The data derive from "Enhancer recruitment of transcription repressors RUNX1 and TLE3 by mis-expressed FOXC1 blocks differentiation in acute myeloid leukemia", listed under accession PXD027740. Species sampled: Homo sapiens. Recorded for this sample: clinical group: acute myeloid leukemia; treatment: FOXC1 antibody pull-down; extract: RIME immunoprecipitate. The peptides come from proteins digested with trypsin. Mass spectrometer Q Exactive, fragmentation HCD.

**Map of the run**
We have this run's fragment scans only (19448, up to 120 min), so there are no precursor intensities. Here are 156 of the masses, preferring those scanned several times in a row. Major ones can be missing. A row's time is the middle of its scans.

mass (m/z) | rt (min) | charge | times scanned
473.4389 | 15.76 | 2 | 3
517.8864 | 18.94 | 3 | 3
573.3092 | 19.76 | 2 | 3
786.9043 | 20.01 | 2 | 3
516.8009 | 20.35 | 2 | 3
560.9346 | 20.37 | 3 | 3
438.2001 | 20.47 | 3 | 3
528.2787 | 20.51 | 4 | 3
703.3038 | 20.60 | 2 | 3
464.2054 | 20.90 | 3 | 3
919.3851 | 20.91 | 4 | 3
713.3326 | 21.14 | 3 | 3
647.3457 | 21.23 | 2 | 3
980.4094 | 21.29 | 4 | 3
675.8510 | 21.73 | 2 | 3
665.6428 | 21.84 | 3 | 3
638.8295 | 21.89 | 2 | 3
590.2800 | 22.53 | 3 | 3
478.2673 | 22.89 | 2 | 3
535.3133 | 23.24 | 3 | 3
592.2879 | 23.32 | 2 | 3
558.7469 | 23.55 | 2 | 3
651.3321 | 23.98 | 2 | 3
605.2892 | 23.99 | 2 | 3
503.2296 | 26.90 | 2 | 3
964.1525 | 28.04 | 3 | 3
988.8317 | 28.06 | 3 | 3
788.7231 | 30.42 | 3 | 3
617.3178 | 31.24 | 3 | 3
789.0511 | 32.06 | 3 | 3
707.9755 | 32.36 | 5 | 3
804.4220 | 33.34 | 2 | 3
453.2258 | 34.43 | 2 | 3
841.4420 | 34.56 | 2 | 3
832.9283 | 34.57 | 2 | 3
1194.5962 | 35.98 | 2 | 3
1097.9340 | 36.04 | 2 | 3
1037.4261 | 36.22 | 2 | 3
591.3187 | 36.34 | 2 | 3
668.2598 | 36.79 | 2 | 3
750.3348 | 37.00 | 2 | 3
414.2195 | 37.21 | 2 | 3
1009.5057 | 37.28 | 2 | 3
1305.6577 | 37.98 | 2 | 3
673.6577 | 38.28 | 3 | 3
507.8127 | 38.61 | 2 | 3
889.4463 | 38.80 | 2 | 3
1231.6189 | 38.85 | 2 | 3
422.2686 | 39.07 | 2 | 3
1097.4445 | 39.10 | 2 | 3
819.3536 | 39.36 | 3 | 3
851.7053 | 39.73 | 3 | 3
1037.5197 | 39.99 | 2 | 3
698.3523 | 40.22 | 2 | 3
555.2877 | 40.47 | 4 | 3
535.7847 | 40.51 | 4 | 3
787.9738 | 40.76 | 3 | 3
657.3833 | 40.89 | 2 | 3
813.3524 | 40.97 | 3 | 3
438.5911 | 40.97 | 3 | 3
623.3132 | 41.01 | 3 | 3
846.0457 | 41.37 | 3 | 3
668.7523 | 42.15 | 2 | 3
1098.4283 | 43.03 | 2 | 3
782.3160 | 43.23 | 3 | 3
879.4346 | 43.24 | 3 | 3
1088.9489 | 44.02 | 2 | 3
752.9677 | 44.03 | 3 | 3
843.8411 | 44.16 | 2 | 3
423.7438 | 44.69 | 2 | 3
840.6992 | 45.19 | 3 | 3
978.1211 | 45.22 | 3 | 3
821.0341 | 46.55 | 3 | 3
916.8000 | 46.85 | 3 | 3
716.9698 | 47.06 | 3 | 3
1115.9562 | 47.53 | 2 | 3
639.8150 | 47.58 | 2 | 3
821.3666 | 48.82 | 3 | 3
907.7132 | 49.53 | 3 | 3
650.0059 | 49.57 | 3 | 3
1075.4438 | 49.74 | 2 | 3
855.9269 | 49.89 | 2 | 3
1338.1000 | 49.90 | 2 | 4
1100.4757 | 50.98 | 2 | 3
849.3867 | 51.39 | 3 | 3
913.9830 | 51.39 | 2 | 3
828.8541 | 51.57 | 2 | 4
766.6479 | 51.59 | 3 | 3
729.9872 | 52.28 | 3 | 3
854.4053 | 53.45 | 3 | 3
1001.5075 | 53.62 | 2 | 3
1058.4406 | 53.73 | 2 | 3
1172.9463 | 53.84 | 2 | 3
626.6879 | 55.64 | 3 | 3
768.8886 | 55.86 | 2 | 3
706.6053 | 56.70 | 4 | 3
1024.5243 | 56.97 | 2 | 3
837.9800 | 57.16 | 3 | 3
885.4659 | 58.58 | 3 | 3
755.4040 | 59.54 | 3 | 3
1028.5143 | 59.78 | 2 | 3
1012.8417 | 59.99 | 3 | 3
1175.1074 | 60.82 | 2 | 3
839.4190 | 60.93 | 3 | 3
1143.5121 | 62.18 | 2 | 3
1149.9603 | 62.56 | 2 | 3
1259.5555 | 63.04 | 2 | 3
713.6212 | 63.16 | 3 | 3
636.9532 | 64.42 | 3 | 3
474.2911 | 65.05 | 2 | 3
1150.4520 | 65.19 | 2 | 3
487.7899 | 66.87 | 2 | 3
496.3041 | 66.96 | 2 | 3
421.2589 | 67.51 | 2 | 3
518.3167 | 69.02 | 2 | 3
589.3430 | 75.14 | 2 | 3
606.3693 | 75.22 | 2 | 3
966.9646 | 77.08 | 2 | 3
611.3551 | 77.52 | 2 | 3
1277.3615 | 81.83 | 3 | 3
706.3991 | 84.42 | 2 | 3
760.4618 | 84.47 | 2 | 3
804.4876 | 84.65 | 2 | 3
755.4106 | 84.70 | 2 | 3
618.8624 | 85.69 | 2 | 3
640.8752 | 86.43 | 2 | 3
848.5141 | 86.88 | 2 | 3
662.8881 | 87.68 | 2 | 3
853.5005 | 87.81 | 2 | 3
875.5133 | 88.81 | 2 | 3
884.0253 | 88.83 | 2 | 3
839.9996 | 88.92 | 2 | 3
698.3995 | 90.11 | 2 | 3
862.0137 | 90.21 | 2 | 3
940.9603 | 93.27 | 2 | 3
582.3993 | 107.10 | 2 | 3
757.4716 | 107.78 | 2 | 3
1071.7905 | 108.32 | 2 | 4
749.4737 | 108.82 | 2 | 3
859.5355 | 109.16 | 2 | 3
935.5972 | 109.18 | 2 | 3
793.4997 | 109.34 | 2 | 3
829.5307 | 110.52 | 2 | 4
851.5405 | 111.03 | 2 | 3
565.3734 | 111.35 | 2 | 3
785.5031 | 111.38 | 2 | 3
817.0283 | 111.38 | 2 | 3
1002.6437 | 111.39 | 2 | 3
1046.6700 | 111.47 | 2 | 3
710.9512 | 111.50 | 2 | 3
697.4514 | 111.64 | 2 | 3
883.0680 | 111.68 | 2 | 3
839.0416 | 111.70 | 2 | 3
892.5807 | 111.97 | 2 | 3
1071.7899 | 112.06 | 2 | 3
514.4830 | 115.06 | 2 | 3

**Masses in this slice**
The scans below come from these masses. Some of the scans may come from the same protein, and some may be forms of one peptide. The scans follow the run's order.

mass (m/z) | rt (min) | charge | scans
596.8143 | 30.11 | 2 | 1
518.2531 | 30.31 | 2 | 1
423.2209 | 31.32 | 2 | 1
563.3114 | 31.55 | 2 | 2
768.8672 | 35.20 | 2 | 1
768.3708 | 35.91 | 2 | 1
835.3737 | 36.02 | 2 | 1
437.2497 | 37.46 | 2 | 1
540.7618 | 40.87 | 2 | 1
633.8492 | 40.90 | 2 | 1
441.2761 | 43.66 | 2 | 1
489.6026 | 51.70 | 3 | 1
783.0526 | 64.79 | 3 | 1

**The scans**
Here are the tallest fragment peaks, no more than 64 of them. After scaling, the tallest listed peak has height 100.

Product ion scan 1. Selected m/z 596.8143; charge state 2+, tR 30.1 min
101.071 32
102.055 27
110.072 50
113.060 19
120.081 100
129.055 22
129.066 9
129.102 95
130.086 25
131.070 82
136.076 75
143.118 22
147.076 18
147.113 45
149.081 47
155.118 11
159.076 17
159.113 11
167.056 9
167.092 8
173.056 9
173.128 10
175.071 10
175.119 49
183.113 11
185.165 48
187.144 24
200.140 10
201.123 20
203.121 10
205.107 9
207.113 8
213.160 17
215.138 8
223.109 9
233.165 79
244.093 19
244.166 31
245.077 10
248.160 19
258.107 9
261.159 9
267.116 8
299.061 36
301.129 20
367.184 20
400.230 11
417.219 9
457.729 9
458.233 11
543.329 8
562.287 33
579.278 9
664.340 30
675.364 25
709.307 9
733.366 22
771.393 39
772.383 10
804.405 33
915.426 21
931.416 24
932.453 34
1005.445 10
Plausible peptides:
#1 FIQELSGSSPK: 99%
Source protein: Transcription factor AP-4 (TFAP4, Q01664)
Peak annotations: 101.071: immonium Q | 102.055: immonium E | 120.081: immonium F | 129.102: y1-18 | 130.086: y1-17 | 147.113: y1 | 233.165: a2 | 244.166: y2 | 261.159: b2 | 457.729: y9-18^2+ | 458.233: y5-17 | 562.287: y6 | 675.364: y7 | 804.405: y8 | 915.426: y9-17 | 932.453: y9

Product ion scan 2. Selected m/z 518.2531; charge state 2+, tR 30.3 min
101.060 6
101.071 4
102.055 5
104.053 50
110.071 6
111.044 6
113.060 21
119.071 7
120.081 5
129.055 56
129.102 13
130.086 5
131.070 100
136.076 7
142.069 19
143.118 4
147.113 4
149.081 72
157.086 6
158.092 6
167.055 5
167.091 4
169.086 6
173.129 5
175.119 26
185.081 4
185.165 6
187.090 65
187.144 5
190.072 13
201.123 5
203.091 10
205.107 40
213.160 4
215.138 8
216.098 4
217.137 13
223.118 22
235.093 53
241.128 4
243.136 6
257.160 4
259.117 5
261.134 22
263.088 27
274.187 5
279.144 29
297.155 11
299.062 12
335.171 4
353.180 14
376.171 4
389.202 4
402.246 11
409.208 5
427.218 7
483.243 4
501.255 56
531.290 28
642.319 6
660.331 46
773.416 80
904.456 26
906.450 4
Plausible peptides:
#1 MMLEEQVR: 99%
Source protein: Transcription factor AP-4 (TFAP4, Q01664)
Peak annotations: 101.071: immonium Q | 102.055: immonium E | 104.053: immonium M | 158.092: y1-17 | 175.119: y1 | 235.093: a2 | 257.160: y2-17 | 263.088: b2 | 274.187: y2 | 376.171: b3 | 402.246: y3 | 531.290: y4 | 642.319: y5-18 | 660.331: y5 | 773.416: y6 | 904.456: y7

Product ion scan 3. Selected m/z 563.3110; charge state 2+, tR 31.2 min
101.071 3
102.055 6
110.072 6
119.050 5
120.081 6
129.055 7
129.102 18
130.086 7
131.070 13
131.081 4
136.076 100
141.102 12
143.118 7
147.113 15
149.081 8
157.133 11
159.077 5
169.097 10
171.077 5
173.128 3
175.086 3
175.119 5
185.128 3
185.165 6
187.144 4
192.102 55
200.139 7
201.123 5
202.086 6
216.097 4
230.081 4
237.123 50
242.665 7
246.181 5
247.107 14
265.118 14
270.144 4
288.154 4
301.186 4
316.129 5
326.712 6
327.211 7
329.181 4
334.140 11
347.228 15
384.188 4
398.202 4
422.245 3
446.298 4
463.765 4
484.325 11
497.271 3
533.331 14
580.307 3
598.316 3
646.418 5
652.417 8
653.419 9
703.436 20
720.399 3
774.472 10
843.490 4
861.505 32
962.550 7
Plausible peptides:
#1 YTSAGISVTVK: 99%
Source protein: High affinity immunoglobulin gamma Fc receptor I (FCGR1A, P12314)
Peak annotations: 129.102: y1-18 | 130.086: y1-17 | 131.081: int SA-28 | 136.076: immonium Y | 147.113: y1 | 159.077: int SA | 173.128: int IS-28 | 201.123: int IS | 216.097: int SAG | 237.123: a2 | 246.181: y2 | 247.107: b2-18 | 265.118: b2 | 270.144: int SVT-18 | 288.154: int SVT | 329.181: int SAGI | 334.140: b3-18 | 347.228: y3 | 446.298: y4 | 533.331: y5 | 646.418: y6 | 703.436: y7 | 774.472: y8 | 843.490: y9-18 | 861.505: y9 | 962.550: y10

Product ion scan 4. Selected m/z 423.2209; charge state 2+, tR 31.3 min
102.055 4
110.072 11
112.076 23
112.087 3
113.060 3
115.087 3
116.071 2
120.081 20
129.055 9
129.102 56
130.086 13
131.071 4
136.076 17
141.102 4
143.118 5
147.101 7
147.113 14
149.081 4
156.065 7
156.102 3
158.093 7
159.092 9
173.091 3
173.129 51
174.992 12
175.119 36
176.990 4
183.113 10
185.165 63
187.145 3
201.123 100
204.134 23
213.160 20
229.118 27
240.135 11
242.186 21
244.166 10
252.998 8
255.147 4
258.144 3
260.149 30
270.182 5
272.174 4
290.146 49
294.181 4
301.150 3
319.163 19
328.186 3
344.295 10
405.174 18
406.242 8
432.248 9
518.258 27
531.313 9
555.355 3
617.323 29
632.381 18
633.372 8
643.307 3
Plausible peptides:
#1 DLVIDDR: 98%
Source protein: Homeobox protein Meis1 (MEIS1, O00470)
Peak annotations: 112.087: immonium R-17 | 158.093: y1-17 | 175.119: y1 | 201.123: a2 | 229.118: b2 | 290.146: y2 | 328.186: b3 | 405.174: y3 | 518.258: y4 | 617.323: y5

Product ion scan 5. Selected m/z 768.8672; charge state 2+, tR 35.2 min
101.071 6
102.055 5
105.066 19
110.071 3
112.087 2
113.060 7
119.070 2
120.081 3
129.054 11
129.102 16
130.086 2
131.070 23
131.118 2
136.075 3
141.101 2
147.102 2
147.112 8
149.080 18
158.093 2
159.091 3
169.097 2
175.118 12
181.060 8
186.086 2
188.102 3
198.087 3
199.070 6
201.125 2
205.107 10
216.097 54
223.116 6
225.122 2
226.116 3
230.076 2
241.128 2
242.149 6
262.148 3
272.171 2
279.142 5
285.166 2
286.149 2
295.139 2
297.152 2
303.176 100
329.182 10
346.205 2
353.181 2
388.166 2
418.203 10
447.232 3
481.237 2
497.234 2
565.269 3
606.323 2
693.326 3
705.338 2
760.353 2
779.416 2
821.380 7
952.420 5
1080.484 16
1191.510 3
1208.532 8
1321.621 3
Plausible peptides:
#1 SQLQGAMQQFN[+0.9840]QR: 99%
Source protein: E3 ubiquitin-protein ligase Itchy homolog (ITCH, Q96J02)
Peak annotations: 101.071: immonium Q | 112.087: immonium R-17 | 120.081: immonium F | 158.093: y1-17 | 175.118: y1 | 186.086: int QG | 188.102: a2 | 198.087: b2-18 | 199.070: b2-17 | 216.097: b2 | 242.149: int QL | 285.166: y2-18 | 286.149: y2-17 | 303.176: y2 | 329.182: b3 | 388.166: int MQQ | 418.203: y3 | 497.234: b5-17 | 565.269: y4 | 693.326: y5 | 760.353: p-17^2+ | 821.380: y6 | 952.420: y7 | 1080.484: y9 | 1191.510: y10-17 | 1208.532: y10 | 1321.621: y11

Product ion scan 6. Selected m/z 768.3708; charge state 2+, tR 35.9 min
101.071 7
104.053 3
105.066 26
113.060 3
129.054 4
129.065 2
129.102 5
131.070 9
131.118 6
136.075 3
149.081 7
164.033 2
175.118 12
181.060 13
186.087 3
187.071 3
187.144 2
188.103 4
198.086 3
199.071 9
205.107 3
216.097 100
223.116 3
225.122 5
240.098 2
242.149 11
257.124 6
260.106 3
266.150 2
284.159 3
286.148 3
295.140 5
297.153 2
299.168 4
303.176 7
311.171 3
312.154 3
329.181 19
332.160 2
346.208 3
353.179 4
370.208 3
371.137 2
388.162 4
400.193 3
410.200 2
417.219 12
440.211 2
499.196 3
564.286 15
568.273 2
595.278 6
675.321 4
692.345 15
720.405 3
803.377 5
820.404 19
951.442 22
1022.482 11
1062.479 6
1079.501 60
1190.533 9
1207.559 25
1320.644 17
Relative to scan 5, this peptide measures about 0.99 Da lighter. Shared peaks include scan 5's b2, b3, y1 and y2. Shifted by that mass: that scan's y3 to 417.219, y4 to 564.286, y5 to 692.345, y6 to 820.404, y7 to 951.442.
Plausible peptides:
#1 SQLQGAMQQFNQR: 99%
Source protein: E3 ubiquitin-protein ligase Itchy homolog (ITCH, Q96J02)
Peak annotations: 101.071: immonium Q | 104.053: immonium M | 129.065: int GA | 175.118: y1 | 186.087: int QG | 188.103: a2 | 198.086: b2-18 | 199.071: b2-17 | 216.097: b2 | 242.149: int QL | 257.124: int QQ | 260.106: int MQ | 286.148: y2-17 | 299.168: int LQG | 303.176: y2 | 311.171: b3-18 | 312.154: b3-17 | 329.181: b3 | 370.208: int QLQ | 388.162: int MQQ | 400.193: y3-17 | 417.219: y3 | 440.211: b4-17 | 564.286: y4 | 568.273: b6-17 | 675.321: y5-17 | 692.345: y5 | 803.377: y6-17 | 820.404: y6 | 951.442: y7 | 1022.482: y8 | 1062.479: y9-17 | 1079.501: y9 | 1190.533: y10-17 | 1207.559: y10 | 1320.644: y11

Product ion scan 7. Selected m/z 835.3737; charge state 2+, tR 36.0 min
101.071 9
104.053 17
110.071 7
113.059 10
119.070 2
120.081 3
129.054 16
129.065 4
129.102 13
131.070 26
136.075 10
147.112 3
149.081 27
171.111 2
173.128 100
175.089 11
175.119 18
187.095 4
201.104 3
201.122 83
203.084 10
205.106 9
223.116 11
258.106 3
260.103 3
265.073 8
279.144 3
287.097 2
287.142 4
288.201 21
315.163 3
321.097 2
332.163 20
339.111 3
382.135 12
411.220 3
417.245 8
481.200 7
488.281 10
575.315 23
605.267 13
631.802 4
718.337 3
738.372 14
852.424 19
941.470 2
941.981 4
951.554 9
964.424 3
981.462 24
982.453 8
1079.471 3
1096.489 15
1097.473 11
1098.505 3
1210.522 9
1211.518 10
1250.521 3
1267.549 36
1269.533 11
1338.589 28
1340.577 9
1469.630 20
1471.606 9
Plausible peptides:
#1 TVMAGNDENYSAELR: 99%
Source protein: Runt-related transcription factor 1 (RUNX1, Q01196) (or a close relative)
Peak annotations: 101.071: int AG-28 | 104.053: immonium M | 129.065: int AG | 136.075: immonium Y | 173.128: a2 | 175.089: int MA-28 | 175.119: y1 | 201.122: b2 | 203.084: int MA | 287.097: int GND | 288.201: y2 | 332.163: b3 | 417.245: y3 | 488.281: y4 | 575.315: y5 | 738.372: y6 | 852.424: y7 | 981.462: y8 | 1079.471: y9-17 | 1096.489: y9 | 1210.522: y10 | 1211.518: y10 iso1 | 1250.521: y11-17 | 1267.549: y11 | 1338.589: y12 | 1469.630: y13

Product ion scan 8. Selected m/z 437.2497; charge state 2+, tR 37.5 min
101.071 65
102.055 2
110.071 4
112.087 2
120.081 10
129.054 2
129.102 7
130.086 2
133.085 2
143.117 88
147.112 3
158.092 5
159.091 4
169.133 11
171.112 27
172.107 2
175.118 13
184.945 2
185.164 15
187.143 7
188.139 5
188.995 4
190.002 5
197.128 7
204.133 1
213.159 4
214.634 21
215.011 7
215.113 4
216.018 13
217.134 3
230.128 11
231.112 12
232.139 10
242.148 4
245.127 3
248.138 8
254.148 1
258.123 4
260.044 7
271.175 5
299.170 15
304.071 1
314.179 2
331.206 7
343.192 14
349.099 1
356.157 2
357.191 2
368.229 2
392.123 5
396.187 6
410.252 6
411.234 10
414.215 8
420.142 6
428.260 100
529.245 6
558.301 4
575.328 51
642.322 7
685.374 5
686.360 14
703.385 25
Plausible peptides:
#1 GLQVLMGR: 50%
#2 other: 50%
Source protein: Cytoplasmic FMR1-interacting protein 1 (CYFIP1, Q7L576) (or a close relative), if the peptide is right
Peak annotations: 101.071: immonium Q | 112.087: immonium R-17 | 143.117: a2 | 158.092: y1-17 | 171.112: b2 | 175.118: y1 | 215.113: y2-17 | 232.139: y2 | 271.175: a3 | 299.170: b3 | 558.301: y5-17 | 575.328: y5 | 686.360: y6-17 | 703.385: y6

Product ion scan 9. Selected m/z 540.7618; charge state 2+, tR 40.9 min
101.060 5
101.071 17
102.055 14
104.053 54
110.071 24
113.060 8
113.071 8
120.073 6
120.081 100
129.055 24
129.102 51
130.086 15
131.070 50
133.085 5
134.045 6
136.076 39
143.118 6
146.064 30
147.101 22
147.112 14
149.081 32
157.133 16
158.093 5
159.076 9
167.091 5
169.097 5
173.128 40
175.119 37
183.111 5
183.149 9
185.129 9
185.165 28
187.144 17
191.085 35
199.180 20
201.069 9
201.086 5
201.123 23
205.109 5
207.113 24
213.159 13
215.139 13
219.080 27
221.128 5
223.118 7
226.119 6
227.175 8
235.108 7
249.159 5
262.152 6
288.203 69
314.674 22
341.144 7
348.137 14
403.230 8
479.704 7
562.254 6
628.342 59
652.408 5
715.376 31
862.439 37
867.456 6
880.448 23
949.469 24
Plausible peptides:
#1 MSFSPQDLR: 99%
Source protein: E3 ubiquitin-protein ligase Itchy homolog (ITCH, Q96J02)
Peak annotations: 101.071: immonium Q | 104.053: immonium M | 120.081: immonium F | 158.093: y1-17 | 175.119: y1 | 191.085: a2 | 201.069: b2-18 | 207.113: int SF-28 | 219.080: b2 | 226.119: int PQ | 235.108: int SF | 288.203: y2 | 314.674: y5^2+ | 341.144: int PQD | 348.137: b3-18 | 403.230: y3 | 628.342: y5 | 715.376: y6 | 862.439: y7 | 949.469: y8

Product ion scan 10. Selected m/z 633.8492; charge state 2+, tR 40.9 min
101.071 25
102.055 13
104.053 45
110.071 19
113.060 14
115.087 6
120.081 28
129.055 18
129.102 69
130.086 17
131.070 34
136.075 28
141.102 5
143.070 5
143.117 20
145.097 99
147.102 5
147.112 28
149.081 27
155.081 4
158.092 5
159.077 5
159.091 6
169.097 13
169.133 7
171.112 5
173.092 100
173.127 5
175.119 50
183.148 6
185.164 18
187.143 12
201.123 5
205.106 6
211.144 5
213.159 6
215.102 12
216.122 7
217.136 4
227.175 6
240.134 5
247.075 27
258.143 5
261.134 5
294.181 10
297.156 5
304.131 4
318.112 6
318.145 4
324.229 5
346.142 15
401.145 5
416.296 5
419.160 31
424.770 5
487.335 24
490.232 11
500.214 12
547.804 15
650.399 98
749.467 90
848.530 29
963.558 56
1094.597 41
Plausible peptides:
#1 TAMDVVYALKR: 99%
Source protein: Histone H4 (H4C1, P62805)
Peak annotations: 104.053: immonium M | 136.075: immonium Y | 145.097: a2 | 155.081: b2-18 | 158.092: y1-17 | 173.092: b2 | 175.119: y1 | 215.102: int DV | 247.075: int MD | 304.131: b3 | 318.112: int AMD | 346.142: int MDV | 401.145: b4-18 | 416.296: y3 | 419.160: b4 | 424.770: y7^2+ | 487.335: y4 | 500.214: b5-18 | 547.804: y9^2+ | 650.399: y5 | 749.467: y6 | 848.530: y7 | 963.558: y8 | 1094.597: y9

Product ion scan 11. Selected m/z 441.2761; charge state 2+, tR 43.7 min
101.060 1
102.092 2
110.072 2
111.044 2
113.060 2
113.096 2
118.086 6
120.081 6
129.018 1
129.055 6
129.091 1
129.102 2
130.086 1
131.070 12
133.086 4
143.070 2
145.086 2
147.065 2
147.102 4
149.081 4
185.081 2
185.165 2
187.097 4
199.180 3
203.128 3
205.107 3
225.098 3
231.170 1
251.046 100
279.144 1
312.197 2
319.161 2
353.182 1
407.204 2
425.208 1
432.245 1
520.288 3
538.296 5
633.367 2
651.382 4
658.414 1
Plausible peptides:
#1 LLSHSLLV: 55%
#2 other: 45%
Source protein: Hemoglobin subunit alpha (HBA, P01966, Bos taurus) (or a close relative), a common contaminant, if the peptide is right
Peak annotations: 110.072: immonium H | 118.086: y1 | 199.180: a2 | 231.170: y2 | 520.288: b5-18 | 538.296: b5 | 633.367: b6-18 | 651.382: b6

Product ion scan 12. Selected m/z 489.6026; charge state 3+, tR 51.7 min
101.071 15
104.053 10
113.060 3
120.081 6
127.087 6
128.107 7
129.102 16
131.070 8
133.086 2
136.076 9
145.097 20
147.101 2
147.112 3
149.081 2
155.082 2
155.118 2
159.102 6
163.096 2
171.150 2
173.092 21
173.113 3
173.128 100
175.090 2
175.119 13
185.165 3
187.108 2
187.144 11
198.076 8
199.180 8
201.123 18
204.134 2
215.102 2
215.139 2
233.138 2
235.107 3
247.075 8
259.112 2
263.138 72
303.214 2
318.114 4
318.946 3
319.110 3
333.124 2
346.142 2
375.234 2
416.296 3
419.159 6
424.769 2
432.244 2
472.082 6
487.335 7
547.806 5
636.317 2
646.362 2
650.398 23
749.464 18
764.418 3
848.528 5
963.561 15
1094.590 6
Compared with scan 10, this peptide measures about 200.10 Da heavier. Shared peaks include scan 10's y4, y5, y6, y7, y7^2+, y8, y9 and y9^2+.
Plausible peptides:
#1 TVTAMDVVYALKR: 99%
Source protein: Histone H4 (H4C1, P62805)
Peak annotations: 104.053: immonium M | 136.076: immonium Y | 145.097: int TA-28 | 155.082: int TA-18 | 173.092: int TA | 173.128: a2 | 175.119: y1 | 187.108: int DV-28 | 201.123: b2 | 215.102: int DV | 235.107: int YA | 247.075: int MD | 263.138: int VY | 303.214: y2 | 318.114: int AMD | 346.142: int MDV | 375.234: y6^2+ | 416.296: y3 | 419.159: int TAMD | 424.769: y7^2+ | 487.335: y4 | 547.806: y9^2+ | 650.398: y5 | 749.464: y6 | 848.528: y7 | 963.561: y8 | 1094.590: y9

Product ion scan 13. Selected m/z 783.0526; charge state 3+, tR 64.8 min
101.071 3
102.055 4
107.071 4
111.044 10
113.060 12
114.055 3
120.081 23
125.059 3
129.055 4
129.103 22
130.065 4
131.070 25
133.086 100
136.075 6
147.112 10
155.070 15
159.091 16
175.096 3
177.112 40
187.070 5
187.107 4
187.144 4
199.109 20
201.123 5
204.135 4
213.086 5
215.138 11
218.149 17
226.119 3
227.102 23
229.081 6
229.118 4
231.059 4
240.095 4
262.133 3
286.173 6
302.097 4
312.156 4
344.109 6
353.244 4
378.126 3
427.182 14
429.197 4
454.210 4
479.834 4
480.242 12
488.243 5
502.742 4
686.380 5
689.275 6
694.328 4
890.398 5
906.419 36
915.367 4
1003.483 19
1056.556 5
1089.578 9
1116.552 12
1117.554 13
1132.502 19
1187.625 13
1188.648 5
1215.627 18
Plausible peptides:
#1 LDNEFDRLIVPEPDVDFDAK: 99%
Source protein: EMILIN-2 (EMILIN2, Q9BXX0)
Peak annotations: 102.055: immonium E | 120.081: immonium F | 129.103: y1-18 | 147.112: y1 | 201.123: a2 | 218.149: y2 | 229.118: b2 | 312.156: int PDV | 378.126: int DFD | 427.182: int PDVD | 480.242: y4 | 689.275: int PDVDFD | 694.328: y6 | 890.398: b7 | 906.419: y8 | 1003.483: b8 | 1116.552: b9 | 1117.554: b9 iso1 | 1132.502: y10 | 1215.627: b10

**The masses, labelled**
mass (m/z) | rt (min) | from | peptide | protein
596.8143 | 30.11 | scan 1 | FIQELSGSSPK | TFAP4
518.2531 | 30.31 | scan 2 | MMLEEQVR | TFAP4
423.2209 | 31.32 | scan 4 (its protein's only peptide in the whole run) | DLVIDDR | MEIS1 (rests on one peptide)
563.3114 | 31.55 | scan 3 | YTSAGISVTVK | FCGR1A
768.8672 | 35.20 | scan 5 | SQLQGAMQQFN[+0.9840]QR | ITCH
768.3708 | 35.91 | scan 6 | SQLQGAMQQFNQR | ITCH
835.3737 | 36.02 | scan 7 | TVMAGNDENYSAELR | RUNX1 (or a close relative)
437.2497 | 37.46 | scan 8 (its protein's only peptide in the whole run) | GLQVLMGR (uncertain) | CYFIP1 (or a close relative), if the peptide is right (rests on one peptide)
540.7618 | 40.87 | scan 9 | MSFSPQDLR | ITCH
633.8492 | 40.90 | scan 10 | TAMDVVYALKR | H4C1
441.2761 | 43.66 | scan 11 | LLSHSLLV (uncertain) | HBA of Bos taurus (or a close relative), a contaminant, if the peptide is right
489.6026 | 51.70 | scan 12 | TVTAMDVVYALKR | H4C1
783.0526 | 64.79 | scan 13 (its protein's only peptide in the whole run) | LDNEFDRLIVPEPDVDFDAK | EMILIN2 (rests on one peptide)

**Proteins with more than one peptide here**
- Scans 1 and 2: 2 peptides of Transcription factor AP-4 (TFAP4, Q01664). These scans cover residues 116-126 and 170-177 of its 338 residues.
- Scans 5, 6 and 9: 2 peptides of E3 ubiquitin-protein ligase Itchy homolog (ITCH, Q96J02). These scans cover residues 405-417 and 566-574 of its 903 residues.
- Scans 10 and 12: 2 peptides of Histone H4 (H4C1, P62805). These scans cover residues 81-93 of its 103 residues.